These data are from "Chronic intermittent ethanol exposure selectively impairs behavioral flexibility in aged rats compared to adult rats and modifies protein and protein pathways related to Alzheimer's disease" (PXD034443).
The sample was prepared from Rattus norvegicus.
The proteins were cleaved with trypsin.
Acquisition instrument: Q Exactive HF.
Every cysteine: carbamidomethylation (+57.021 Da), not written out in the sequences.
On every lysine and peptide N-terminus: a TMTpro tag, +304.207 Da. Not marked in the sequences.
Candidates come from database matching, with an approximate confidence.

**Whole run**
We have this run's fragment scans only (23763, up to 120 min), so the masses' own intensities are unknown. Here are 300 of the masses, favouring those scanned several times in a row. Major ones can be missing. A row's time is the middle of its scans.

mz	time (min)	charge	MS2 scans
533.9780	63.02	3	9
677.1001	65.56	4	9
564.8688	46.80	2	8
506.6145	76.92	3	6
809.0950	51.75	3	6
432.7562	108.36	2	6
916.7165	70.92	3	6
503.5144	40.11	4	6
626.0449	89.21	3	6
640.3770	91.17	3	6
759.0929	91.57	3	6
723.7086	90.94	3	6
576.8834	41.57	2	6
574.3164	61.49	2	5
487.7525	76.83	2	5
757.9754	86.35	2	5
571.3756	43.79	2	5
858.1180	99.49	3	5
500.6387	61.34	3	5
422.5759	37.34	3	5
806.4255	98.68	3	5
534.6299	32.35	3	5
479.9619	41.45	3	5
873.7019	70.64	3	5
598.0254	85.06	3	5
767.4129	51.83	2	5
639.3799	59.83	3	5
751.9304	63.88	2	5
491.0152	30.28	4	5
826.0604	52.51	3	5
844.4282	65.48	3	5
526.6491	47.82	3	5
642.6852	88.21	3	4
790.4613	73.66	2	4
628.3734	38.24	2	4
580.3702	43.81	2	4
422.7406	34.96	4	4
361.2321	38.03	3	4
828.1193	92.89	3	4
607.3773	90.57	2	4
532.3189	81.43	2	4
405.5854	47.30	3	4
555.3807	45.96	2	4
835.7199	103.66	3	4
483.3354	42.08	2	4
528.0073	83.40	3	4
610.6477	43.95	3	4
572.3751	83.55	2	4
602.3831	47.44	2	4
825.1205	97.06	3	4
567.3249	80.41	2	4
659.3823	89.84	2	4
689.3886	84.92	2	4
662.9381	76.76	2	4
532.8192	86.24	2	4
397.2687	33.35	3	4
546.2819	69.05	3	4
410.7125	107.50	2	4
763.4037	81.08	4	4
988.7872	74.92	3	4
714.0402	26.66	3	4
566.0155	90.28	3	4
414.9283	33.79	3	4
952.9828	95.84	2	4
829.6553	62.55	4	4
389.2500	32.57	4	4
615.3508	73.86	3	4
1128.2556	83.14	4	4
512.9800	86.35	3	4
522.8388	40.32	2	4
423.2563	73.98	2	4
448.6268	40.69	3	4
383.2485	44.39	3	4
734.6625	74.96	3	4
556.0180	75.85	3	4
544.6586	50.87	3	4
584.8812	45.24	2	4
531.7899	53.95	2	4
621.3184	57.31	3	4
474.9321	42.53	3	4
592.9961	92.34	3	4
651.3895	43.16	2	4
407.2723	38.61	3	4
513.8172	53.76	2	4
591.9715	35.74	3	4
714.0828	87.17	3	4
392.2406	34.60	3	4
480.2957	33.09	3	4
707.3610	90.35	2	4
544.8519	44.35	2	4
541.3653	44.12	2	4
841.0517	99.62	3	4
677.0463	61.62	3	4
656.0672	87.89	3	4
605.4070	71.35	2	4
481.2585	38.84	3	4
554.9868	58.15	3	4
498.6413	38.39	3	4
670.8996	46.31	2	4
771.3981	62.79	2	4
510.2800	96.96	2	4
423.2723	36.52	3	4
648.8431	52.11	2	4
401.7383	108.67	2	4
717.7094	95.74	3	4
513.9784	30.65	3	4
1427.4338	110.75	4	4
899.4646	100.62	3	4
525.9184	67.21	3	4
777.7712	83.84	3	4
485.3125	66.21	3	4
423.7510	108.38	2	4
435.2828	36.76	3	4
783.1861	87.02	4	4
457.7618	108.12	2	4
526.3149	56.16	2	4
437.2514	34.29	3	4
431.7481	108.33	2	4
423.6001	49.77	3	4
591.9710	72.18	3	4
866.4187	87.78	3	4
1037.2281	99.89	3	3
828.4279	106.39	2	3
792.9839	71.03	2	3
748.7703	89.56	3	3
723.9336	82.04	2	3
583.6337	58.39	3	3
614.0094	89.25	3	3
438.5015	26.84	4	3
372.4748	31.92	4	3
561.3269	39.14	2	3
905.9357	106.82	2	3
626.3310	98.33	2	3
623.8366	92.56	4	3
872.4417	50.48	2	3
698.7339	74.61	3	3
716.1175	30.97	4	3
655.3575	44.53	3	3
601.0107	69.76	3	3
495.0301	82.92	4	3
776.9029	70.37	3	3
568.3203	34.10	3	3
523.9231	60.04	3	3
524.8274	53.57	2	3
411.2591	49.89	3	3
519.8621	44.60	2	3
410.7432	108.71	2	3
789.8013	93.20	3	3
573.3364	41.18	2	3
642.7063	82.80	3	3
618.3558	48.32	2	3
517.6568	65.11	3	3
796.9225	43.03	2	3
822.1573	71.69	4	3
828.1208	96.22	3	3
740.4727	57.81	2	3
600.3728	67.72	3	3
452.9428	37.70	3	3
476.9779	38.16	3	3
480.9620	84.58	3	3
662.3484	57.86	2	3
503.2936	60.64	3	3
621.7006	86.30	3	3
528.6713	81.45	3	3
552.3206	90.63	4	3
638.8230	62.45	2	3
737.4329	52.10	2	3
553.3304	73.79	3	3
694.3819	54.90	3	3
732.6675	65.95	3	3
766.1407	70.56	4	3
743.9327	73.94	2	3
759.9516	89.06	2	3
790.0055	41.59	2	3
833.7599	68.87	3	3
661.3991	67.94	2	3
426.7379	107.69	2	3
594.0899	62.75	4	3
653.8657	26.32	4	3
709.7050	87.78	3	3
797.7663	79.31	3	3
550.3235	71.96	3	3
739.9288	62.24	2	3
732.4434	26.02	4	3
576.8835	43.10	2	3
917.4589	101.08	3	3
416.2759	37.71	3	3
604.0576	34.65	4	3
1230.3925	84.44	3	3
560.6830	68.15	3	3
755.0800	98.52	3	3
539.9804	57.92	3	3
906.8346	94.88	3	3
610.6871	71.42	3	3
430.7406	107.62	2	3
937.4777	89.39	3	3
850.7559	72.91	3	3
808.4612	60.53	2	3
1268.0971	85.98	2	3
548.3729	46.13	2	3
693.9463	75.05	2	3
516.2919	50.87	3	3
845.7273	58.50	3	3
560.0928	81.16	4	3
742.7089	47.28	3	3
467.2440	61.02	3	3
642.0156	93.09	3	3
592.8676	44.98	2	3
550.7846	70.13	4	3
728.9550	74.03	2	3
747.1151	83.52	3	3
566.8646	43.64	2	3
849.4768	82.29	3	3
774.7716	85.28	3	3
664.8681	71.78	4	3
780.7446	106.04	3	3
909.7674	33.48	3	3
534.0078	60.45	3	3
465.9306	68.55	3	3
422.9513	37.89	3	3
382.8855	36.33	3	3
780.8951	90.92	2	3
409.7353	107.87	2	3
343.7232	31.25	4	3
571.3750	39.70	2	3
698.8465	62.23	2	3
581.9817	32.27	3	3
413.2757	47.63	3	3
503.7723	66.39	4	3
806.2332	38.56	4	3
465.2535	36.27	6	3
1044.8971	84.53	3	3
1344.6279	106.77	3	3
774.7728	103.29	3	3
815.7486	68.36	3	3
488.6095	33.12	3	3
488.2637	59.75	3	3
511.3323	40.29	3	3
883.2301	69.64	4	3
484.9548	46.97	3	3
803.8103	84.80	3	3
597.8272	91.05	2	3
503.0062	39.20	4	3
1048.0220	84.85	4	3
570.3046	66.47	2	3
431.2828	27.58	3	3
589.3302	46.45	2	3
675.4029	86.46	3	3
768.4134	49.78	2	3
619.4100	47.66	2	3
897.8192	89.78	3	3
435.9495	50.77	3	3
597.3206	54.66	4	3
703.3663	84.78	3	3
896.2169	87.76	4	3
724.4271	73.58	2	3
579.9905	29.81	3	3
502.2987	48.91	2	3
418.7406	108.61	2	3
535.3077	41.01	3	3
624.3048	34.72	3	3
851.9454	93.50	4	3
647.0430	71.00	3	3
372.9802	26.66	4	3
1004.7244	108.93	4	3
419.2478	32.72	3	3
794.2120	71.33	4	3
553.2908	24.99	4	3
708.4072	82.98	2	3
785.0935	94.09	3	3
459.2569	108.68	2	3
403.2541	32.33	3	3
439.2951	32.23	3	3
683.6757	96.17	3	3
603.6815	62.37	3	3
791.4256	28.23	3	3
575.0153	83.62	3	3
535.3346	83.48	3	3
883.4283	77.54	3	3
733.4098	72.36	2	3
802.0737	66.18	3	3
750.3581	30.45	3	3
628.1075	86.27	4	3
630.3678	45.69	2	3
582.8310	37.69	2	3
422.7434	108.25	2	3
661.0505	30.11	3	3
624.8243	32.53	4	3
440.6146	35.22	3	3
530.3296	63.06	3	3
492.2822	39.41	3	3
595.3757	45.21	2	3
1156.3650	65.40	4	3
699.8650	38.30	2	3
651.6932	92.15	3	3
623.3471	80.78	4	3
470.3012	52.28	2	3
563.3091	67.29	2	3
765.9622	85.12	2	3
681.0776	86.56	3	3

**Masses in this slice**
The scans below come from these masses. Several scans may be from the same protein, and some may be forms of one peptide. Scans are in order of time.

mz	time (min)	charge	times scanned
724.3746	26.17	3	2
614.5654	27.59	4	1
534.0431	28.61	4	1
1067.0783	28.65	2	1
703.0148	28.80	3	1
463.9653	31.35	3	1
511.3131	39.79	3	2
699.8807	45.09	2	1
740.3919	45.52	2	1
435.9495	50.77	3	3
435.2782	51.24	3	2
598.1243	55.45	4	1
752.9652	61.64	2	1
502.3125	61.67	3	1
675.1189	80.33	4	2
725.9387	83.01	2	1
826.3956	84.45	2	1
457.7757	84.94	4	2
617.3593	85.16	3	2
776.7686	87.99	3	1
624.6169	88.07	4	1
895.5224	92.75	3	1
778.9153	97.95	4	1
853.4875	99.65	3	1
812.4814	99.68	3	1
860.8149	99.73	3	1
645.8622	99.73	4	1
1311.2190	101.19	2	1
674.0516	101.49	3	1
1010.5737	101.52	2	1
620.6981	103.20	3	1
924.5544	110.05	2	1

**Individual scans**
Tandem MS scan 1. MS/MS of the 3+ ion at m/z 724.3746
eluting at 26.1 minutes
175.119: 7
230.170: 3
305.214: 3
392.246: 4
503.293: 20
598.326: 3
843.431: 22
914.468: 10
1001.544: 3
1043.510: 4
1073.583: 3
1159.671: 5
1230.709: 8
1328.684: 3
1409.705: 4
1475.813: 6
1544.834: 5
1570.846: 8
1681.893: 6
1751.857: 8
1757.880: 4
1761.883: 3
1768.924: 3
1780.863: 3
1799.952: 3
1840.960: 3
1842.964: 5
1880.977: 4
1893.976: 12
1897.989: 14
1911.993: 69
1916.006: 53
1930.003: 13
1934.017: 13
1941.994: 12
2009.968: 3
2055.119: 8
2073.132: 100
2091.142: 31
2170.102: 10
Interpreted peaks: [(175.119, "y1+"), (305.214, "tag ion"), (392.246, "b1+"), (503.293, "y4+"), (598.326, "b3-H3PO4+"), (843.431, "y8+"), (914.468, "y9+"), (1043.510, "y10+"), (1159.671, "b5-H3PO4+"), (1230.709, "b6-H3PO4+"), (1328.684, "b6+"), (1475.813, "y11+"), (1544.834, "y12-H3PO4+"), (1570.846, "b10-H3PO4+"), (1681.893, "y13-H3PO4+"), (1751.857, "b11-H2O+"), (1799.952, "b12-H3PO4+")]
Sequence: SHS[+79.9663]KEAPGADTQVR (98%)
Source protein: Voltage-dependent N-type calcium channel subunit alpha-1B (Cacna1b, Q02294)

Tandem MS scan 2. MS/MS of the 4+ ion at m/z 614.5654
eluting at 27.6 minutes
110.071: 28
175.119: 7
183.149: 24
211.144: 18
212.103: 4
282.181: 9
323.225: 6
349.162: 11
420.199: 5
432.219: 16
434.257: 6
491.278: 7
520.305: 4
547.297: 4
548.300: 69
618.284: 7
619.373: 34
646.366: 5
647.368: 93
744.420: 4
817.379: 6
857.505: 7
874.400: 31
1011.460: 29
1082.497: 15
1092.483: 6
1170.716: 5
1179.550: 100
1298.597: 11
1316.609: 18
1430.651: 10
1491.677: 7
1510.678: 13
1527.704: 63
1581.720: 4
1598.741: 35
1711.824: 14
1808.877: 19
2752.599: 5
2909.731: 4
Interpreted peaks: [(110.071, "immonium H"), (175.119, "y1+"), (183.149, "int PL-CO"), (211.144, "int PL"), (212.103, "int PN"), (282.181, "int PLA"), (349.162, "int PNH"), (420.199, "int APNH"), (432.219, "y3+"), (434.257, "b1+"), (491.278, "b2+"), (520.305, "a3+"), (548.300, "b3+"), (618.284, "y5+"), (619.373, "a4+"), (647.368, "b4+"), (744.420, "b5+"), (817.379, "y7+"), (857.505, "b6+"), (874.400, "y8+"), (1011.460, "y9+"), (1082.497, "y10+"), (1179.550, "y11+"), (1298.597, "y12-H2O+"), (1316.609, "y12+"), (1430.651, "y13+"), (1510.678, "y14-NH3+"), (1527.704, "y14+"), (1581.720, "y15-NH3+"), (1598.741, "y15+"), (1711.824, "y16+"), (1808.877, "y17+")]
Sequence: EGGVPLAPNHPAHGAQADQER (99%)
Source protein: Autophagy-related protein 13 (Atg13, A0A8I5Y5V4)

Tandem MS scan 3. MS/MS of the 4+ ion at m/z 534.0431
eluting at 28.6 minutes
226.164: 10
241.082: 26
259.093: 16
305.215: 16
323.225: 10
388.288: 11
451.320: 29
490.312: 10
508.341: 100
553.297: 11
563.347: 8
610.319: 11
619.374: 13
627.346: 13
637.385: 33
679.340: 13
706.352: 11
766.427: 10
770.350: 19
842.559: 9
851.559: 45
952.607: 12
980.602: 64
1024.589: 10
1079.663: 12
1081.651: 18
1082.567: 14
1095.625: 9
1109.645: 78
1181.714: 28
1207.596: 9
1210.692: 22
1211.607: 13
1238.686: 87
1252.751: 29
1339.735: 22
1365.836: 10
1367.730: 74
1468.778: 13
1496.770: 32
Interpreted peaks: [(226.164, "y1++"), (241.082, "int EE-H2O"), (259.093, "int EE"), (305.215, "tag ion"), (451.320, "y1+"), (508.341, "y2+"), (619.374, "y3-H2O+"), (637.385, "y3+"), (766.427, "y4+"), (851.559, "b3+"), (952.607, "a4+"), (980.602, "b4+"), (1081.651, "a5+"), (1109.645, "b5+"), (1210.692, "a6+"), (1238.686, "b6+"), (1339.735, "a7+"), (1367.730, "b7+"), (1468.778, "a8+"), (1496.770, "b8+")]
Sequence: GGKEEEEEEGK (99%)
Source protein: Secretogranin-1 (Chgb, O35314)

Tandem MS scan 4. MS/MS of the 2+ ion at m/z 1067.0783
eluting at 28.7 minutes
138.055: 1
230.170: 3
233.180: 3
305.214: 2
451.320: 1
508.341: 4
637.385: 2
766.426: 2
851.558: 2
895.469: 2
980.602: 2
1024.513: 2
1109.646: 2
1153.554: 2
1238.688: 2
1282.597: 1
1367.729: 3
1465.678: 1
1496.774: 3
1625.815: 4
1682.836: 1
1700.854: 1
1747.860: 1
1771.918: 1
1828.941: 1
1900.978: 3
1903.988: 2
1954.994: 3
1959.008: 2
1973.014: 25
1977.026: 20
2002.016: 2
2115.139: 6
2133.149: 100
The same neutral mass as scan 3, in a different charge state and at about the same time. Shared peaks include that scan's b5+, b6+, b7+, b8+, y1+, y2+, y3+ and y4+.
Interpreted peaks: [(305.214, "tag ion"), (451.320, "y1+"), (508.341, "y2+"), (637.385, "y3+"), (766.426, "y4+"), (851.558, "b3+"), (895.469, "y5+"), (980.602, "b4+"), (1024.513, "y6+"), (1109.646, "b5+"), (1153.554, "y7+"), (1238.688, "b6+"), (1282.597, "y8+"), (1367.729, "b7+"), (1496.774, "b8+"), (1625.815, "b9+"), (1682.836, "b10+"), (1771.918, "y10+"), (2133.149, "precursor+")]
Sequence: GGKEEEEEEGK (99%)
Source protein: Secretogranin-1 (Chgb, O35314)

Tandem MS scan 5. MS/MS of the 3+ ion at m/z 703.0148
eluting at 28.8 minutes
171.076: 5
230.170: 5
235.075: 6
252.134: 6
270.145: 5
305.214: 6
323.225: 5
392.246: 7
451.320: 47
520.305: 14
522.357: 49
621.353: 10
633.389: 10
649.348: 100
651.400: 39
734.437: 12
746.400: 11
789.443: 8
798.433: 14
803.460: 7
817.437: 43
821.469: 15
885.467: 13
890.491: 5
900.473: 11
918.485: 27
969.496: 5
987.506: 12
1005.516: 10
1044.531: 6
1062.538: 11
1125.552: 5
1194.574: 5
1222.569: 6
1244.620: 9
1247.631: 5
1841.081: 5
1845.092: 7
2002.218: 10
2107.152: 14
Interpreted peaks: [(235.075, "int SM[+15.9949]"), (252.134, "int PAT-H2O"), (270.145, "int PAT"), (305.214, "tag ion"), (392.246, "b1+"), (451.320, "y1+"), (520.305, "b2+"), (522.357, "y2+"), (621.353, "a3+"), (633.389, "y3-H2O+"), (649.348, "b3+"), (651.400, "y3+"), (734.437, "y4-CH4SO+"), (746.400, "b4+"), (789.443, "a5+"), (798.433, "y4+"), (817.437, "b5+"), (821.469, "y5-CH4SO+"), (885.467, "y5+"), (890.491, "a6+"), (900.473, "b6-H2O+"), (918.485, "b6+"), (987.506, "b7-H2O+"), (1005.516, "b7+"), (1044.531, "b8-H2O+"), (1062.538, "b8+"), (1125.552, "y8-CH4SO+"), (1194.574, "a9+"), (1222.569, "b9+")]
Sequence: SQEPATSGCSM[+15.9949]EAK (99%)
Source protein: Centrosomal protein 170 (Cep170, A0A0G2K315)

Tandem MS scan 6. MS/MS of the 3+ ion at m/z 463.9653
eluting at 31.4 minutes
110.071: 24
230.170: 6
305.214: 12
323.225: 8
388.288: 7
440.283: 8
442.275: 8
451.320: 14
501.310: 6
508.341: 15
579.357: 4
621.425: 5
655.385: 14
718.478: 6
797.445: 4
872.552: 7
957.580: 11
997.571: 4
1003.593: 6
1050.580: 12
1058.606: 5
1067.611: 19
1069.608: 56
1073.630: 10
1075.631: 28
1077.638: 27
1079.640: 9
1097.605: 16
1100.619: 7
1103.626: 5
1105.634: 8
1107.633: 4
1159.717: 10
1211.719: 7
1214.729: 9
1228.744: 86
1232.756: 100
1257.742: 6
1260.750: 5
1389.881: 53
Interpreted peaks: [(305.214, "tag ion"), (451.320, "y1+"), (501.310, "b2-NH3+"), (508.341, "y2+"), (621.425, "y3+"), (655.385, "b4-NH3+"), (718.478, "y4+"), (872.552, "y6+"), (1389.881, "precursor+")]
Sequence: GRPGPLGK (90%)
Source protein: PTPRF interacting protein alpha 1 (Ppfia1, A0A0G2K3L9)

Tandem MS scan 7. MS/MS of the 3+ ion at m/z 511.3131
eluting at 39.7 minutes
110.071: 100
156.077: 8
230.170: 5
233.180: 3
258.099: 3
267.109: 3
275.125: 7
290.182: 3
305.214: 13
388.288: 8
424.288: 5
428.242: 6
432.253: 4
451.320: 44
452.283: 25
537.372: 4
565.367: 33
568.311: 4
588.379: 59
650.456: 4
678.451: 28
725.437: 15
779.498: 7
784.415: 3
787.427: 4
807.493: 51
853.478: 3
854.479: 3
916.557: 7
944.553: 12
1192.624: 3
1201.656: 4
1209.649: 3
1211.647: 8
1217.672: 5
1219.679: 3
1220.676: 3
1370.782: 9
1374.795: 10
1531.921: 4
Interpreted peaks: [(110.071, "immonium H"), (267.109, "int EH"), (275.125, "int HH"), (305.214, "tag ion"), (424.288, "a1+"), (451.320, "y1+"), (452.283, "b1+"), (537.372, "a2+"), (565.367, "b2+"), (588.379, "y2+"), (650.456, "a3+"), (678.451, "b3+"), (725.437, "y3+"), (779.498, "a4+"), (807.493, "b4+"), (854.479, "y4+"), (916.557, "a5+"), (944.553, "b5+"), (1531.921, "precursor+")]
Sequence: FLLEHHK (99%)
Source protein: DCN1-like protein (Dcun1d1, A0A8I5ZYZ4)

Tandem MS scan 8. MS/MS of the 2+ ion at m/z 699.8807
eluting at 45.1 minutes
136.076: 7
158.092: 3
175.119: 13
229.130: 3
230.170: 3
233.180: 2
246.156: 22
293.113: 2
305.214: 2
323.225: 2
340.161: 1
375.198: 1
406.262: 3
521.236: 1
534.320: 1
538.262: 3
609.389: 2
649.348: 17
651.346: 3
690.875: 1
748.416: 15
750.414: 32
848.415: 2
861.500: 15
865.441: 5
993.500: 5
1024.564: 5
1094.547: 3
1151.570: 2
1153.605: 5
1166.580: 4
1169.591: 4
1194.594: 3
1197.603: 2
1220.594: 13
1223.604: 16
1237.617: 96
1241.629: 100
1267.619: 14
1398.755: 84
Interpreted peaks: [(136.076, "immonium Y"), (158.092, "y1-NH3+"), (175.119, "y1+"), (229.130, "y2-NH3+"), (246.156, "y2+"), (305.214, "tag ion"), (375.198, "y3+"), (406.262, "b1+"), (521.236, "y4-NH3+"), (534.320, "b2+"), (538.262, "y4+"), (649.348, "b3+"), (651.346, "y5+"), (690.875, "precursor-H2O++"), (748.416, "b4+"), (750.414, "y6+"), (848.415, "y7-NH3+"), (861.500, "b5+"), (865.441, "y7+"), (993.500, "y8+"), (1024.564, "b6+"), (1153.605, "b7+"), (1398.755, "precursor+")]
Sequence: TQDVLYEAR (99%)
Source protein: Voltage-dependent N-type calcium channel subunit alpha-1B (Cacna1b, Q02294)

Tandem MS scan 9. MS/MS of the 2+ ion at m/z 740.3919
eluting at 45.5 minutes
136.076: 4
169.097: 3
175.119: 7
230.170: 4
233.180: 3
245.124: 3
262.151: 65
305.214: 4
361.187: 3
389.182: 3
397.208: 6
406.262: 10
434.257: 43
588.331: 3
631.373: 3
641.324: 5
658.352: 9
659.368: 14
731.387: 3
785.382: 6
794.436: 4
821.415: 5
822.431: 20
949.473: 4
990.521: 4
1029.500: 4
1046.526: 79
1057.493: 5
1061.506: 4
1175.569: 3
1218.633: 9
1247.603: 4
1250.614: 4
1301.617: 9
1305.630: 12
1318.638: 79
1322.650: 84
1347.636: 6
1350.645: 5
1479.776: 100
Interpreted peaks: [(136.076, "immonium Y"), (169.097, "int PA"), (175.119, "y1+"), (245.124, "y2-NH3+"), (262.151, "y2+"), (305.214, "tag ion"), (389.182, "int PGAY"), (397.208, "int PALD"), (406.262, "a1+"), (434.257, "b1+"), (588.331, "b3+"), (631.373, "a4+"), (641.324, "y6-NH3+"), (658.352, "y6+"), (659.368, "b4+"), (731.387, "precursor-H2O++"), (794.436, "a5+"), (821.415, "y7+"), (822.431, "b5+"), (949.473, "y9+"), (990.521, "b7+"), (1029.500, "y10-NH3+"), (1046.526, "y10+"), (1218.633, "b9+"), (1479.776, "precursor+")]
Sequence: EPGAYPALDSR (99%)
Source protein: Secretogranin-1 (Chgb, O35314)

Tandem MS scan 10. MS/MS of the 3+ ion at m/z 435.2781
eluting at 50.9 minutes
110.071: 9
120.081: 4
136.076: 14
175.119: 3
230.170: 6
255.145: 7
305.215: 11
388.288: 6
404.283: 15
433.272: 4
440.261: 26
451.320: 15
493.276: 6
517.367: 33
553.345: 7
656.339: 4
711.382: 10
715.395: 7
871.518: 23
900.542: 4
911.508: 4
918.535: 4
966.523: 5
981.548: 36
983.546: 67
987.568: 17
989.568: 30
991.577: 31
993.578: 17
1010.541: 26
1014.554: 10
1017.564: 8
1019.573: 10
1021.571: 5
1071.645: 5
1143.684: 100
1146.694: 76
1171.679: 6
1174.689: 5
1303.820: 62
Interpreted peaks: [(110.071, "immonium H"), (175.119, "y1+"), (255.145, "y2-NH3+"), (305.215, "tag ion"), (404.283, "b1+"), (440.261, "y4+"), (517.367, "b2+"), (553.345, "y5+"), (900.542, "y8+"), (1303.820, "precursor+")]
Sequence: VIPHLPAPR (90%)
Source protein: Neutrophil cytosolic factor 1 (Ncf1, F1M707)

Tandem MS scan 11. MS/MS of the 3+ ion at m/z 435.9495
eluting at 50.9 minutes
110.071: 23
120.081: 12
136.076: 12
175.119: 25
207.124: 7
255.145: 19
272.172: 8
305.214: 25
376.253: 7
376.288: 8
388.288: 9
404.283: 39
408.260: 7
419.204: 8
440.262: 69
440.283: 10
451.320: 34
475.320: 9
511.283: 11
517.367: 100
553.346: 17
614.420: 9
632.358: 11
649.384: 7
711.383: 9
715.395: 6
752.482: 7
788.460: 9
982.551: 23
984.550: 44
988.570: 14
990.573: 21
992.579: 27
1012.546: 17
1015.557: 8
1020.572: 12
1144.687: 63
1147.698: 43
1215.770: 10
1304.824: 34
Interpreted peaks: [(110.071, "immonium H"), (175.119, "y1+"), (255.145, "y2-NH3+"), (272.172, "y2+"), (305.214, "tag ion"), (376.288, "a1+"), (404.283, "b1+"), (440.262, "y4+"), (517.367, "b2+"), (553.346, "y5+"), (614.420, "b3+")]
Sequence: VIPHLPAPR via the M+2 peak (90%)
Source protein: Neutrophil cytosolic factor 1 (Ncf1, F1M707)

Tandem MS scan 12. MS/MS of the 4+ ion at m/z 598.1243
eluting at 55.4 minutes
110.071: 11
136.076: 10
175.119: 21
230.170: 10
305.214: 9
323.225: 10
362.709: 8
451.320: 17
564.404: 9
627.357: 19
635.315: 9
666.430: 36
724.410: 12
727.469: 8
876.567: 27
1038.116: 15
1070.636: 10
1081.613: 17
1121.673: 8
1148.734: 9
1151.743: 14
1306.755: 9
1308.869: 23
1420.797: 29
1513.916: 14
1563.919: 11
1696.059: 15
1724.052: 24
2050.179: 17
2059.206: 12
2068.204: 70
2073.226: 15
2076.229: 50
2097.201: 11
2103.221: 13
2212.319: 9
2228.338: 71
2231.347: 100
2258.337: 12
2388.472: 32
Interpreted peaks: [(175.119, "y1+"), (305.214, "tag ion"), (666.430, "y6+"), (876.567, "y8+"), (1081.613, "b4+"), (1308.869, "y9+"), (1513.916, "b5+"), (1696.059, "a7+"), (1724.052, "b7+")]
Sequence: NDKDKPLPPLLAR (90%)
Source protein: Chromodomain-helicase-DNA-binding protein 4 (Chd4, E9PU01)

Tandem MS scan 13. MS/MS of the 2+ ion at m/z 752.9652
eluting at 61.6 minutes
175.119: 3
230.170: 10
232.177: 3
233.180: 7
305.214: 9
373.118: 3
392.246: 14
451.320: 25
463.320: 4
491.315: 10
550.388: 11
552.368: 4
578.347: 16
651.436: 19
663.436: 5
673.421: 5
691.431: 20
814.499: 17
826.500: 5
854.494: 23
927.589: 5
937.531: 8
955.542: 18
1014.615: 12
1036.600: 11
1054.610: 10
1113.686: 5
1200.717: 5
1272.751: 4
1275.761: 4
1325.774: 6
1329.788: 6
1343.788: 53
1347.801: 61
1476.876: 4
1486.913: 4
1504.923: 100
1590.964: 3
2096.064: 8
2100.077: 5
Interpreted peaks: [(305.214, "tag ion"), (392.246, "b1+"), (451.320, "y1+"), (463.320, "a2+"), (491.315, "b2+"), (550.388, "y2+"), (578.347, "b3+"), (651.436, "y3+"), (663.436, "a4+"), (673.421, "b4-H2O+"), (691.431, "b4+"), (814.499, "y4+"), (826.500, "a5+"), (854.494, "b5+"), (927.589, "y5+"), (937.531, "b6-H2O+"), (955.542, "b6+"), (1014.615, "y6+"), (1036.600, "b7-H2O+"), (1054.610, "b7+"), (1113.686, "y7+"), (1504.923, "precursor+")]
Sequence: SVSLYTVK (99%)
Source protein: Neurolysin, mitochondrial (Nln, P42676)

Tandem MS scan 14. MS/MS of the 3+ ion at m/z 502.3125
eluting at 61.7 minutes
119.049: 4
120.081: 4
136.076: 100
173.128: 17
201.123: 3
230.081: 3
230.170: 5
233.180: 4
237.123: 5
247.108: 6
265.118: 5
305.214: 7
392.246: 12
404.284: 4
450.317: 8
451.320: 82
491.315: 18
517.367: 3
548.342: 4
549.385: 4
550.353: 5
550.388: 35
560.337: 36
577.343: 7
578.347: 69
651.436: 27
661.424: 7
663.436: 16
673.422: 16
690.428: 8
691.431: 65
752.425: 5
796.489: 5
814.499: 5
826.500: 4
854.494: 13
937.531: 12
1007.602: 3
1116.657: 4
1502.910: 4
The same neutral mass as scan 13, in a different charge state and at about the same time. The peaks in common include that scan's b2+, b3+, b4+, b5+, y1+, y2+, y3+ and y4+.
Interpreted peaks: [(136.076, "immonium Y"), (173.128, "int SL-CO"), (201.123, "int SL"), (237.123, "int YT-CO"), (247.108, "int YT-H2O"), (265.118, "int YT"), (305.214, "tag ion"), (392.246, "b1+"), (451.320, "y1+"), (491.315, "b2+"), (548.342, "y7-H2O++"), (550.353, "a3+"), (550.388, "y2+"), (560.337, "b3-H2O+"), (578.347, "b3+"), (651.436, "y3+"), (663.436, "a4+"), (673.422, "b4-H2O+"), (691.431, "b4+"), (796.489, "y4-H2O+"), (814.499, "y4+"), (826.500, "a5+"), (854.494, "b5+"), (937.531, "b6-H2O+")]
Sequence: SVSLYTVK (99%)
Source protein: Neurolysin, mitochondrial (Nln, P42676)

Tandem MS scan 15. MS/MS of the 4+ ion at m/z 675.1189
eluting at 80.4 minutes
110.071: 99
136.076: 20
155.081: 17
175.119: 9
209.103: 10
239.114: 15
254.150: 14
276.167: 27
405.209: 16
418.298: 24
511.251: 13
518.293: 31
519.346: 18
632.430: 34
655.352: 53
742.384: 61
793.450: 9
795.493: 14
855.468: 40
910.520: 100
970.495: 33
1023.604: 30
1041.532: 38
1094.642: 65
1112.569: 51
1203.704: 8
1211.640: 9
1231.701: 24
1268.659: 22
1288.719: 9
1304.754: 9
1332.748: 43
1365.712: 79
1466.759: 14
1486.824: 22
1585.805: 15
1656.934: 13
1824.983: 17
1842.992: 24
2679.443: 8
Interpreted peaks: [(110.071, "immonium H"), (136.076, "immonium Y"), (155.081, "int PG"), (175.119, "y1+"), (209.103, "int AH"), (239.114, "int HT"), (254.150, "int PGV"), (276.167, "y2+"), (405.209, "y3+"), (418.298, "b1+"), (511.251, "int PGVAAD"), (518.293, "y4+"), (519.346, "b2+"), (632.430, "b3+"), (655.352, "y5+"), (742.384, "y6+"), (793.450, "b12++"), (795.493, "b4+"), (855.468, "y7+"), (910.520, "b5+"), (970.495, "y8+"), (1023.604, "b6+"), (1041.532, "y9+"), (1094.642, "b7+"), (1112.569, "y10+"), (1203.704, "a8+"), (1211.640, "y11+"), (1231.701, "b8+"), (1268.659, "y12+"), (1304.754, "a9+"), (1332.748, "b9+"), (1365.712, "y13+"), (1466.759, "y14+"), (1486.824, "b11+"), (1585.805, "y15-H2O+"), (1656.934, "b13+"), (1824.983, "b15-H2O+"), (1842.992, "b15+")]
Sequence: LTLYDIAHTPGVAADLSHIETR (99%)
Source protein: Malate dehydrogenase, mitochondrial (Mdh2, P04636)

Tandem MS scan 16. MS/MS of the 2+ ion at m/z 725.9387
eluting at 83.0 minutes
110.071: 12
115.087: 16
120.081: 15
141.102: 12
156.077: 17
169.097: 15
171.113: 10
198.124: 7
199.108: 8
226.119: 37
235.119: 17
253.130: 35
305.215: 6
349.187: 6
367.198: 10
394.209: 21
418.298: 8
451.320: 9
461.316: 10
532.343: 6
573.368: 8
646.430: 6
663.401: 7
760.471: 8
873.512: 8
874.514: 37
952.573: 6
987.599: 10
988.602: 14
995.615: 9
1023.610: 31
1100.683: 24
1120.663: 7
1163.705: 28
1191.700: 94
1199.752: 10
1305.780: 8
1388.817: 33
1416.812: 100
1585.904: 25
Interpreted peaks: [(110.071, "immonium H"), (156.077, "y1+"), (235.119, "y2-H2O+"), (253.130, "y2+"), (305.215, "tag ion"), (418.298, "b1+"), (532.343, "b3+"), (873.512, "b6+")]
Sequence: LGGINNILVPH (80%)
Source protein: Protein argonaute-1 (Ago1, A0A8I5Y871), if the peptide is right

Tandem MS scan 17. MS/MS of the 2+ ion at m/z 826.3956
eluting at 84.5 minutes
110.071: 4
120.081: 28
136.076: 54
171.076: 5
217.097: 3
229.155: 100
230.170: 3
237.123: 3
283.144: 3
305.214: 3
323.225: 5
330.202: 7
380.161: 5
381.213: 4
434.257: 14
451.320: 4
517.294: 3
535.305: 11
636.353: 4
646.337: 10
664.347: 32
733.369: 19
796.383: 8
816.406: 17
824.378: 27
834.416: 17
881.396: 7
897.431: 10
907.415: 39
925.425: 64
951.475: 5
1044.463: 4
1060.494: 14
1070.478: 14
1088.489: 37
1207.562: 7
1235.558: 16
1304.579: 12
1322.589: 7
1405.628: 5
Interpreted peaks: [(120.081, "immonium F"), (136.076, "immonium Y"), (229.155, "y2+"), (305.214, "tag ion"), (330.202, "y3+"), (434.257, "b1+"), (517.294, "b2-H2O+"), (535.305, "b2+"), (636.353, "a3+"), (646.337, "b3-H2O+"), (664.347, "b3+"), (796.383, "a4+"), (824.378, "b4+"), (897.431, "a5+"), (907.415, "b5-H2O+"), (925.425, "b5+"), (1060.494, "a6+"), (1070.478, "b6-H2O+"), (1088.489, "b6+"), (1207.562, "a7+"), (1235.558, "b7+"), (1304.579, "b8-H2O+"), (1322.589, "b8+"), (1405.628, "b9-H2O+")]
Sequence: ETECTYFSTPL (99%)
Source protein: Malate dehydrogenase, mitochondrial (Mdh2, P04636)

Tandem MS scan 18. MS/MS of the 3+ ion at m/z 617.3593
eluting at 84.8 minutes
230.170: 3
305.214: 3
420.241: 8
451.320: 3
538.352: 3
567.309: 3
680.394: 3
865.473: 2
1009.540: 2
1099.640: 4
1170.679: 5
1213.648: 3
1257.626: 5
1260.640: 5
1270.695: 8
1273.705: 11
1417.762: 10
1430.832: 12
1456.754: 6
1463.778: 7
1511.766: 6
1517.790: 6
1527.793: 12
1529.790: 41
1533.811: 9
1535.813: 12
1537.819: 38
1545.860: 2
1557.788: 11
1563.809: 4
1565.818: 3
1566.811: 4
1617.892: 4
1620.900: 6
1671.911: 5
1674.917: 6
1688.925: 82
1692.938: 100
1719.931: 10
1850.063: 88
Interpreted peaks: nothing assigned
Sequence: unknown

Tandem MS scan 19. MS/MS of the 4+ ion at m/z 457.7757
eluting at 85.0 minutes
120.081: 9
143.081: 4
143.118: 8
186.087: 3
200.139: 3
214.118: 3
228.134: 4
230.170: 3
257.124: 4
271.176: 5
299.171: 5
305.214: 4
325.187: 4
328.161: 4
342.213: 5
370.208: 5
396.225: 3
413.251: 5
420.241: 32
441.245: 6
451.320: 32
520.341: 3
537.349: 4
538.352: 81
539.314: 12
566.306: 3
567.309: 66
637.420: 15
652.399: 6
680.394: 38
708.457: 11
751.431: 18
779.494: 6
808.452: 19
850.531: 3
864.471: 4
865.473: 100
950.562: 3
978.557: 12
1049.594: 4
Interpreted peaks: [(120.081, "immonium F"), (143.081, "int AA"), (186.087, "int AGG"), (214.118, "int AAA"), (228.134, "int GGI"), (299.171, "int LAGG"), (305.214, "tag ion"), (420.241, "b1+"), (451.320, "y1+"), (520.341, "y2-H2O+"), (538.352, "y2+"), (539.314, "a2+"), (567.309, "b2+"), (637.420, "y3+"), (652.399, "a3+"), (680.394, "b3+"), (708.457, "y4+"), (751.431, "b4+"), (779.494, "y5+"), (808.452, "b5+"), (850.531, "y6+"), (865.473, "b6+"), (950.562, "a7+"), (978.557, "b7+"), (1049.594, "b8+")]
Sequence: DFLAGGIAAAVSK (99%)
Source protein: ADP/ATP translocase 1 (Slc25a4, Q05962)

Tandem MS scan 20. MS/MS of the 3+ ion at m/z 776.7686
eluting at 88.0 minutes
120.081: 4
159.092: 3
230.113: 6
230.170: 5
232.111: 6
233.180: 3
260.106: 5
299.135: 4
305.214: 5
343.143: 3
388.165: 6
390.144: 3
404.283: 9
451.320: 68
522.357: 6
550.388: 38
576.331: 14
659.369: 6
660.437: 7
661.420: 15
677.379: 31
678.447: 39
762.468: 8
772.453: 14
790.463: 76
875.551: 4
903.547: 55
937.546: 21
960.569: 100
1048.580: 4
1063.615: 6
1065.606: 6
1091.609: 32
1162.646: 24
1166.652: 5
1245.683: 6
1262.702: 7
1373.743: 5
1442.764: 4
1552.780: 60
Interpreted peaks: [(230.113, "int TQ"), (232.111, "int CV-CO"), (260.106, "int CV"), (305.214, "tag ion"), (388.165, "int QCV"), (390.144, "int TQC"), (404.283, "b1+"), (451.320, "y1+"), (550.388, "y2+"), (576.331, "b3+"), (659.369, "b4-H2O+"), (660.437, "y3-H2O+"), (661.420, "y3-NH3+"), (677.379, "b4+"), (678.447, "y3+"), (762.468, "a5+"), (772.453, "b5-H2O+"), (790.463, "b5+"), (875.551, "a6+"), (903.547, "b6+"), (937.546, "y5+"), (960.569, "b7+"), (1048.580, "y6-NH3+"), (1063.615, "a8+"), (1065.606, "y6+"), (1091.609, "b8+"), (1162.646, "b9+"), (1166.652, "y7+"), (1245.683, "b10-H2O+"), (1373.743, "b11-H2O+")]
Sequence: VGDTLLGMATQCVQVK (99%)
Source protein: Protein argonaute-1 (Ago1, A0A8I5Y871)

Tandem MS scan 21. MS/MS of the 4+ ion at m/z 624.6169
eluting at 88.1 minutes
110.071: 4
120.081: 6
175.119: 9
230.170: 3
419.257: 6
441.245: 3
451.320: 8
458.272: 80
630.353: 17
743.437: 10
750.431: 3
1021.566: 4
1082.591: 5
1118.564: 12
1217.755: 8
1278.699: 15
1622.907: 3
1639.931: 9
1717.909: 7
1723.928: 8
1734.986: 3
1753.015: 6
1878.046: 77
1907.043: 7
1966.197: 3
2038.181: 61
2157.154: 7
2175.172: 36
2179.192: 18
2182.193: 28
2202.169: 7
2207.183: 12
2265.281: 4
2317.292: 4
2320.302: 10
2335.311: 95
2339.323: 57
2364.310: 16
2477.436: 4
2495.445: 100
Interpreted peaks: [(175.119, "y1+"), (419.257, "b2+"), (441.245, "y4-NH3+"), (458.272, "y4+"), (630.353, "b4+"), (743.437, "b5+"), (1217.755, "y8+"), (1278.699, "b10+"), (1622.907, "y12-NH3+"), (1639.931, "y12+"), (1753.015, "y13+"), (2038.181, "b14+"), (2495.445, "precursor+")]
Sequence: GGPNIITLADIVKDPVSR, carrying a sodium ion in place of a proton (+21.982 Da) at an undetermined site (40%)
Source protein: Casein kinase II subunit alpha (Csnk2a1, P19139), if the peptide is right

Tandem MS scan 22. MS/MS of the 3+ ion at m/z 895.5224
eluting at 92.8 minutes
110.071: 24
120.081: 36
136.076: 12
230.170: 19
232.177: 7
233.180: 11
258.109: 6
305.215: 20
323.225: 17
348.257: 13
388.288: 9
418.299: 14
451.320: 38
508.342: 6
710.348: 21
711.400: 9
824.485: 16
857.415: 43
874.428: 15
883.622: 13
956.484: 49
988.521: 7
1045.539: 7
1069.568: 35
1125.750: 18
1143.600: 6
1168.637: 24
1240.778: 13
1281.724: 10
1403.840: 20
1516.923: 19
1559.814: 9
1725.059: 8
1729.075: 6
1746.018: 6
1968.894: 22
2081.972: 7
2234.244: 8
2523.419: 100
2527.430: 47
Interpreted peaks: [(120.081, "immonium F"), (136.076, "immonium Y"), (305.215, "tag ion"), (451.320, "y1+"), (710.348, "b5+"), (857.415, "b6+"), (883.622, "y2+"), (956.484, "b7+"), (1069.568, "b8+"), (1125.750, "y4+"), (1168.637, "b9+"), (1240.778, "y5+"), (1281.724, "b10+"), (1403.840, "y6+"), (1516.923, "y7+"), (1559.814, "b12+"), (1729.075, "y9+"), (2234.244, "b15+")]
Sequence: GM[+31.9898]GGAFVLVLYDEIKK (85%)
Source protein: ADP/ATP translocase 1 (Slc25a4, Q05962) (or a close relative)

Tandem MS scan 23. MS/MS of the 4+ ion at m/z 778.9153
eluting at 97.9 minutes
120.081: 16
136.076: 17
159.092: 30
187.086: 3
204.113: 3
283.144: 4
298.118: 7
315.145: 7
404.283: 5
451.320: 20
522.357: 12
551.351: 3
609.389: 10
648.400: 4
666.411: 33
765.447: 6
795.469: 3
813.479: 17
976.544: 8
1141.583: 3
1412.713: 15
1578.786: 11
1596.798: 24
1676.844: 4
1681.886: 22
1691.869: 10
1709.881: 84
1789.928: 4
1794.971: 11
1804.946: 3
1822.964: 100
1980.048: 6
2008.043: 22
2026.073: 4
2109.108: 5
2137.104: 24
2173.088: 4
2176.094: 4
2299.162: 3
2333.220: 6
Interpreted peaks: [(120.081, "immonium F"), (136.076, "immonium Y"), (159.092, "immonium W"), (315.145, "int WQ"), (404.283, "b1+"), (451.320, "y1+"), (522.357, "y2+"), (551.351, "b2+"), (609.389, "y3+"), (648.400, "y4-H2O+"), (666.411, "y4+"), (765.447, "b4+"), (795.469, "y5-H2O+"), (813.479, "y5+"), (976.544, "y6+"), (1141.583, "b7+"), (1412.713, "b9+"), (1578.786, "b11-H2O+"), (1596.798, "b11+"), (1681.886, "a12+"), (1691.869, "b12-H2O+"), (1709.881, "b12+"), (1794.971, "a13+"), (1804.946, "b13-H2O+"), (1822.964, "b13+"), (2109.108, "a15+"), (2137.104, "b15+")]
Sequence: VFVDNFDRDPSLIWQYFGSAK (99%)
Source protein: Voltage-dependent calcium channel subunit alpha-2/delta-3 (Cacna2d3, Q8CFG5)

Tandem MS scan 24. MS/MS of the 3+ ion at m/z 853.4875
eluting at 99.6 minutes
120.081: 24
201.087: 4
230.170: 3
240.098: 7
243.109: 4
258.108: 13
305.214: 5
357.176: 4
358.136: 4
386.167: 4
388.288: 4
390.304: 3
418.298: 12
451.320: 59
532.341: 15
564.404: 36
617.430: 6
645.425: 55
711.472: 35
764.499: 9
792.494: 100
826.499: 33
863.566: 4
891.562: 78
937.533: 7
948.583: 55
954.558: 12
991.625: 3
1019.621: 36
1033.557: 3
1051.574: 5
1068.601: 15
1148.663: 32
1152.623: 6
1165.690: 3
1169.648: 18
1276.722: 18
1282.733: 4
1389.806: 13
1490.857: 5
Interpreted peaks: [(120.081, "immonium F"), (201.087, "int AE"), (240.098, "int EQ-H2O"), (243.109, "int NQ"), (258.108, "int EQ"), (305.214, "tag ion"), (357.176, "int VGAE"), (358.136, "int NQD"), (386.167, "int GAEQ"), (390.304, "a1+"), (418.298, "b1+"), (451.320, "y1+"), (532.341, "b2+"), (564.404, "y2+"), (617.430, "a3+"), (645.425, "b3+"), (711.472, "y3+"), (764.499, "a4+"), (792.494, "b4+"), (826.499, "y4+"), (863.566, "a5+"), (891.562, "b5+"), (937.533, "y5-NH3+"), (948.583, "b6+"), (954.558, "y5+"), (991.625, "a7+"), (1019.621, "b7+"), (1051.574, "y6-NH3+"), (1068.601, "y6+"), (1148.663, "b8+"), (1152.623, "y7-NH3+"), (1169.648, "y7+"), (1276.722, "b9+"), (1282.733, "y8+"), (1389.806, "b10+"), (1490.857, "b11+")]
Sequence: INLFVGAEQLTNQDFLK (99%)
Source protein: Voltage-dependent calcium channel subunit alpha-2/delta-3 (Cacna2d3, Q8CFG5)

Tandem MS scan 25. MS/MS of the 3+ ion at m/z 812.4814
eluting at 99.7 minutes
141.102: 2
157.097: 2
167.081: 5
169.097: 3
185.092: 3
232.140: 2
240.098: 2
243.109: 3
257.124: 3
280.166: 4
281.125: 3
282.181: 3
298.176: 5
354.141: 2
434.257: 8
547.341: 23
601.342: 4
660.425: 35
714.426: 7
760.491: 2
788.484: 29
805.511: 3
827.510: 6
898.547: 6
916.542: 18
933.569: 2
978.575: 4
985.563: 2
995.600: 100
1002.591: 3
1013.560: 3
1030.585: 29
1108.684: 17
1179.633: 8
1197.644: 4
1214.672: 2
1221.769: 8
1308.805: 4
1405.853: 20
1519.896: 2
Interpreted peaks: [(141.102, "int PA-CO"), (157.097, "int PS-CO"), (167.081, "int PS-H2O"), (169.097, "int PA"), (185.092, "int PS"), (232.140, "y2+"), (243.109, "int QN"), (257.124, "int QQ"), (280.166, "int PSL-H2O"), (282.181, "int LPA"), (298.176, "int PSL"), (434.257, "b1+"), (547.341, "b2+"), (601.342, "y5+"), (660.425, "b3+"), (714.426, "y6+"), (760.491, "a4+"), (788.484, "b4+"), (827.510, "y7+"), (898.547, "y8+"), (916.542, "b5+"), (978.575, "y9-NH3+"), (995.600, "y9+"), (1002.591, "a6+"), (1013.560, "b6-NH3+"), (1030.585, "b6+"), (1108.684, "y10+"), (1197.644, "b8-NH3+"), (1214.672, "b8+"), (1221.769, "y11+"), (1308.805, "y12+"), (1405.853, "y13+"), (1519.896, "y14+")]
Sequence: Q[+0.9840]IIQQNPSLLPALLQQIGR (99%)
Source protein: UV excision repair protein RAD23 homolog B (Rad23b, Q4KMA2)

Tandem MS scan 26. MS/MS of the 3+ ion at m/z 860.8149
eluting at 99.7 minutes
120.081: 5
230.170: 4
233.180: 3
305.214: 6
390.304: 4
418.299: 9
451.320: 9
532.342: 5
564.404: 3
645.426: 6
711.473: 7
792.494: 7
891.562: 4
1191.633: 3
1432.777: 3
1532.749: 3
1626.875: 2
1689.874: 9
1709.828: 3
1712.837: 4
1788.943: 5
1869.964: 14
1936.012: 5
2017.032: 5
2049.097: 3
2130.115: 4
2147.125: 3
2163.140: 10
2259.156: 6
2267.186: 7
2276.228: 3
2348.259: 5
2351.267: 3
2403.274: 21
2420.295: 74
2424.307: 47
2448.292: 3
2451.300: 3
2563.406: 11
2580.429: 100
Interpreted peaks: nothing assigned
Sequence: no confident match

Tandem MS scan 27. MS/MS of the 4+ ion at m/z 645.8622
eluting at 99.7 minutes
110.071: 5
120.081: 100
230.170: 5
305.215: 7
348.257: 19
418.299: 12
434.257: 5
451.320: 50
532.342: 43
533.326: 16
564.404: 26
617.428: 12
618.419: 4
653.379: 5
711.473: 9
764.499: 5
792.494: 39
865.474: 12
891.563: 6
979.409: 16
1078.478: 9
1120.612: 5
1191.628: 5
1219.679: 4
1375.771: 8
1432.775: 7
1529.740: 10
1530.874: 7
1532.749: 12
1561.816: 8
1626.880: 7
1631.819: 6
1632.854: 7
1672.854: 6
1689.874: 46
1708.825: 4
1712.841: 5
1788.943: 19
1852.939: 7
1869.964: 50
Interpreted peaks: nothing assigned
Sequence: no confident match

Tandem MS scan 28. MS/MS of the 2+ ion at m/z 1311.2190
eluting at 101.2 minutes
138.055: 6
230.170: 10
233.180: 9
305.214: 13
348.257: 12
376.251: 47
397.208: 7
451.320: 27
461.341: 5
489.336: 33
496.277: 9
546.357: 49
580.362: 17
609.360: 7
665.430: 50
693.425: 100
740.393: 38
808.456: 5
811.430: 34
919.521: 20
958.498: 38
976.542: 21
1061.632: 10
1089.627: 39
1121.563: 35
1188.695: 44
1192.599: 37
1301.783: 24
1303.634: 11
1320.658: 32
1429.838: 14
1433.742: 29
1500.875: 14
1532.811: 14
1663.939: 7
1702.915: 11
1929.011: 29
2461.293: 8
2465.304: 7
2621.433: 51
Interpreted peaks: [(305.214, "tag ion"), (348.257, "a1+"), (376.251, "b1+"), (397.208, "int PEGL"), (451.320, "y1+"), (461.341, "a2+"), (489.336, "b2+"), (496.277, "int PEGLV"), (546.357, "b3+"), (580.362, "y2+"), (609.360, "int PEGLVI"), (665.430, "a4+"), (693.425, "b4+"), (740.393, "y3+"), (811.430, "y4+"), (919.521, "b6+"), (958.498, "y5+"), (976.542, "b7+"), (1061.632, "a8+"), (1089.627, "b8+"), (1121.563, "y6+"), (1188.695, "b9+"), (1192.599, "y7+"), (1301.783, "b10+"), (1303.634, "y8-NH3+"), (1320.658, "y8+"), (1429.838, "b11+"), (1433.742, "y9+"), (1500.875, "b12+"), (1532.811, "y10+"), (1663.939, "b13+"), (1702.915, "y12+"), (1929.011, "y14+"), (2621.433, "precursor+")]
Sequence: ALGFPEGLVIQAYFACEK (99%)
Source protein: UV excision repair protein RAD23 homolog B (Rad23b, Q4KMA2)

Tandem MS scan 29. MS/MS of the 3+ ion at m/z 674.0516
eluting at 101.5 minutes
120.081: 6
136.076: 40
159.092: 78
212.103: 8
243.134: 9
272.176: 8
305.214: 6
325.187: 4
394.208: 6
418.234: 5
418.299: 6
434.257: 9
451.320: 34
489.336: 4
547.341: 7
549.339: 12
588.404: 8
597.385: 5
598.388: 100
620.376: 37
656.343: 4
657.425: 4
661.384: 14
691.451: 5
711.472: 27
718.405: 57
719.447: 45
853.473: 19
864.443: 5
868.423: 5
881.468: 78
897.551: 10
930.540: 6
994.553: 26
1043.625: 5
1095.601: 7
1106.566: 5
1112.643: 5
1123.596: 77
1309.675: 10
Interpreted peaks: [(120.081, "immonium F"), (136.076, "immonium Y"), (159.092, "immonium W"), (243.134, "int LE"), (305.214, "tag ion"), (434.257, "b1+"), (451.320, "y1+"), (547.341, "b2+"), (598.388, "y2+"), (661.384, "b3+"), (711.472, "y3+"), (718.405, "b4+"), (853.473, "a5+"), (864.443, "b5-NH3+"), (881.468, "b5+"), (897.551, "y4+"), (994.553, "b6+"), (1095.601, "a7+"), (1106.566, "b7-NH3+"), (1123.596, "b7+"), (1309.675, "b8+")]
Sequence: ELNGYLEWIFK (99%)
Source protein: Voltage-dependent N-type calcium channel subunit alpha-1B (Cacna1b, Q02294)

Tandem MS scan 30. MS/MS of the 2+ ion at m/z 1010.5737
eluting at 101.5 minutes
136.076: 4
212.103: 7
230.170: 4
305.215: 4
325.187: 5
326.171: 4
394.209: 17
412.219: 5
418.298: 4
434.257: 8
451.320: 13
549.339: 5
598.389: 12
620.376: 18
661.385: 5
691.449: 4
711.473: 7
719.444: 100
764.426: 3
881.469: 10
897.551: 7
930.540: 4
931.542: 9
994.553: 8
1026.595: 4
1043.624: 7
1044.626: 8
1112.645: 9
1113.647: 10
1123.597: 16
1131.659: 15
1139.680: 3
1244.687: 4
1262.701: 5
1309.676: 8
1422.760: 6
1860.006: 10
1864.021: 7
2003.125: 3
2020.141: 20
The same neutral mass as scan 29, in a different charge state and at about the same time. The peaks in common include that scan's b5+, b6+, b7+, b8+, y1+, y2+, y3+ and y4+.
Interpreted peaks: [(136.076, "immonium Y"), (305.215, "tag ion"), (434.257, "b1+"), (451.320, "y1+"), (598.389, "y2+"), (661.385, "b3+"), (711.473, "y3+"), (881.469, "b5+"), (897.551, "y4+"), (994.553, "b6+"), (1026.595, "y5+"), (1123.597, "b7+"), (1139.680, "y6+"), (1309.676, "b8+"), (1422.760, "b9+"), (2020.141, "precursor+")]
Sequence: ELNGYLEWIFK (99%)
Source protein: Voltage-dependent N-type calcium channel subunit alpha-1B (Cacna1b, Q02294)

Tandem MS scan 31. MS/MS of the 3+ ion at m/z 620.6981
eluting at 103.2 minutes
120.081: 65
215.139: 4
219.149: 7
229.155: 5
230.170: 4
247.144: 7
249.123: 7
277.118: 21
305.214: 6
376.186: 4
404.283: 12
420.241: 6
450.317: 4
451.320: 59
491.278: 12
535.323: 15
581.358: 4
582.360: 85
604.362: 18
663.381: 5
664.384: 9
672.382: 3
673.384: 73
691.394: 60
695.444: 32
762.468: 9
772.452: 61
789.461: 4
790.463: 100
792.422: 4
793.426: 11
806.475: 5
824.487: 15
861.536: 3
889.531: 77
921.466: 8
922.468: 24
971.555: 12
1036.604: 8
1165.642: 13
Interpreted peaks: [(120.081, "immonium F"), (219.149, "int VF-CO"), (247.144, "int VF"), (249.123, "int FE-CO"), (277.118, "int FE"), (305.214, "tag ion"), (376.186, "int VFE"), (420.241, "b1+"), (451.320, "y1+"), (491.278, "b2+"), (582.360, "y2+"), (604.362, "b3+"), (673.384, "b4-H2O+"), (691.394, "b4+"), (695.444, "y3+"), (762.468, "a5+"), (772.452, "b5-H2O+"), (790.463, "b5+"), (806.475, "y4-H2O+"), (824.487, "y4+"), (861.536, "a6+"), (889.531, "b6+"), (971.555, "y5+"), (1036.604, "b7+"), (1165.642, "b8+")]
Sequence: DALSVVFEIMK (99%)
Source protein: Small ribosomal subunit protein mS27 (Mrps27, D4A3E8)

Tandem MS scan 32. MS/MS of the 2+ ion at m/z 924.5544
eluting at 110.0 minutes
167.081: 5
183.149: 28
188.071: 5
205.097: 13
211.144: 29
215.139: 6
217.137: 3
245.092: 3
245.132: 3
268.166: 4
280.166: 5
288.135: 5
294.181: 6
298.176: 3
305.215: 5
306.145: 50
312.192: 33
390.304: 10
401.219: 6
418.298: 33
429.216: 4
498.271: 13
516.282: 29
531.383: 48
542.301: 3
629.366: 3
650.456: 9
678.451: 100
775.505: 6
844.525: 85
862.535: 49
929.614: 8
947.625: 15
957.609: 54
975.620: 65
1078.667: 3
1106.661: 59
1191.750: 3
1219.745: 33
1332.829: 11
Interpreted peaks: [(183.149, "int LP-CO"), (205.097, "y1+"), (211.144, "int LP"), (215.139, "int LT"), (217.137, "int IM-CO"), (245.132, "int IM"), (280.166, "int PSI-H2O"), (288.135, "y2-H2O+"), (294.181, "int PLT-H2O"), (298.176, "int PSI"), (305.215, "tag ion"), (306.145, "y2+"), (312.192, "int PLT"), (390.304, "a1+"), (401.219, "y3-H2O+"), (418.298, "b1+"), (429.216, "int PSIM"), (498.271, "y4-H2O+"), (516.282, "y4+"), (531.383, "b2+"), (542.301, "int PSIML"), (629.366, "y5+"), (650.456, "a3+"), (678.451, "b3+"), (775.505, "b4+"), (844.525, "b5-H2O+"), (862.535, "b5+"), (947.625, "a6+"), (957.609, "b6-H2O+"), (975.620, "b6+"), (1078.667, "a7+"), (1106.661, "b7+"), (1191.750, "a8+"), (1219.745, "b8+"), (1332.829, "b9+")]
Sequence: IIFPSIMLLPLTW (99%)
Source protein: NADH-ubiquinone oxidoreductase chain 4 (Mt-nd4, P05508)

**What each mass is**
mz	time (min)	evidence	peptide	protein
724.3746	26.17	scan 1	SHS[+79.9663]KEAPGADTQVR	Cacna1b
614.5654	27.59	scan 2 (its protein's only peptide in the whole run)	EGGVPLAPNHPAHGAQADQER	Atg13 (rests on one peptide)
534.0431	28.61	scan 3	GGKEEEEEEGK	Chgb
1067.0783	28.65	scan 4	GGKEEEEEEGK	Chgb
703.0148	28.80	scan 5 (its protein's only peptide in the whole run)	SQEPATSGCSM[+15.9949]EAK	Cep170 (rests on one peptide)
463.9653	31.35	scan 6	GRPGPLGK	Ppfia1
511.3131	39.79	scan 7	FLLEHHK	Dcun1d1
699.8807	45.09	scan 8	TQDVLYEAR	Cacna1b
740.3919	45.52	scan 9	EPGAYPALDSR	Chgb
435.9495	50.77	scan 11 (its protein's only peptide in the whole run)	VIPHLPAPR via the M+2 peak	Ncf1 (rests on one peptide)
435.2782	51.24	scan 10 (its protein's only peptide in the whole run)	VIPHLPAPR	Ncf1 (rests on one peptide)
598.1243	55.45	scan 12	NDKDKPLPPLLAR	Chd4
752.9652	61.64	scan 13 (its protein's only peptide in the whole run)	SVSLYTVK	Nln (rests on one peptide)
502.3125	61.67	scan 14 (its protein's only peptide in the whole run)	SVSLYTVK	Nln (rests on one peptide)
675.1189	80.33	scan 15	LTLYDIAHTPGVAADLSHIETR	Mdh2
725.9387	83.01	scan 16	LGGINNILVPH (uncertain)	Ago1, if the peptide is right
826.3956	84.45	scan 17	ETECTYFSTPL	Mdh2
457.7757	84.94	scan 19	DFLAGGIAAAVSK	Slc25a4
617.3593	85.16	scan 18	unlabelled	-
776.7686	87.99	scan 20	VGDTLLGMATQCVQVK	Ago1
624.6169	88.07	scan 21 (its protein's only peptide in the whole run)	GGPNIITLADIVKDPVSR with a sodium ion in place of a proton (+21.982 Da) (unlocalised) (only a guess)	Csnk2a1, if the peptide is right (rests on one peptide)
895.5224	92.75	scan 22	GM[+31.9898]GGAFVLVLYDEIKK	Slc25a4 (or a close relative)
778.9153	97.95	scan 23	VFVDNFDRDPSLIWQYFGSAK	Cacna2d3
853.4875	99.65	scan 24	INLFVGAEQLTNQDFLK	Cacna2d3
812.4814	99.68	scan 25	Q[+0.9840]IIQQNPSLLPALLQQIGR	Rad23b
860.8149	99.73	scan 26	unlabelled	-
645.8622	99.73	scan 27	unlabelled	-
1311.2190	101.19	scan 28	ALGFPEGLVIQAYFACEK	Rad23b
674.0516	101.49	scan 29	ELNGYLEWIFK	Cacna1b
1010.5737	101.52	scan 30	ELNGYLEWIFK	Cacna1b
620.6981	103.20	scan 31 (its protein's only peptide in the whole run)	DALSVVFEIMK	Mrps27 (rests on one peptide)
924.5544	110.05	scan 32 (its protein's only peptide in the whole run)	IIFPSIMLLPLTW	Mt-nd4 (rests on one peptide)

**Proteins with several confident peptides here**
- Scans 1, 8, 29 and 30: 3 peptides of Voltage-dependent N-type calcium channel subunit alpha-1B (Cacna1b, Q02294). These scans cover residues 384-394, 896-909 and 1944-1952 of its 2336 residues.
- Scans 3, 4 and 9: 2 peptides of Secretogranin-1 (Chgb, O35314). These scans cover residues 159-169 and 420-430 of its 675 residues.
- Scans 15 and 17: 2 peptides of Malate dehydrogenase, mitochondrial (Mdh2, P04636). These scans cover residues 53-74 and 282-292 of its 338 residues.
- Scans 19 and 22: 2 peptides of ADP/ATP translocase 1 (Slc25a4, Q05962). These scans cover residues 11-23 and 281-296 of its 298 residues. 1 of the peptides could also come from a close relative.
- Scans 23 and 24: 2 peptides of Voltage-dependent calcium channel subunit alpha-2/delta-3 (Cacna2d3, Q8CFG5). These scans cover residues 198-218 and 731-747 of its 1085 residues.
- Scans 25 and 28: 2 peptides of UV excision repair protein RAD23 homolog B (Rad23b, Q4KMA2). These scans cover residues 290-308 and 381-398 of its 415 residues.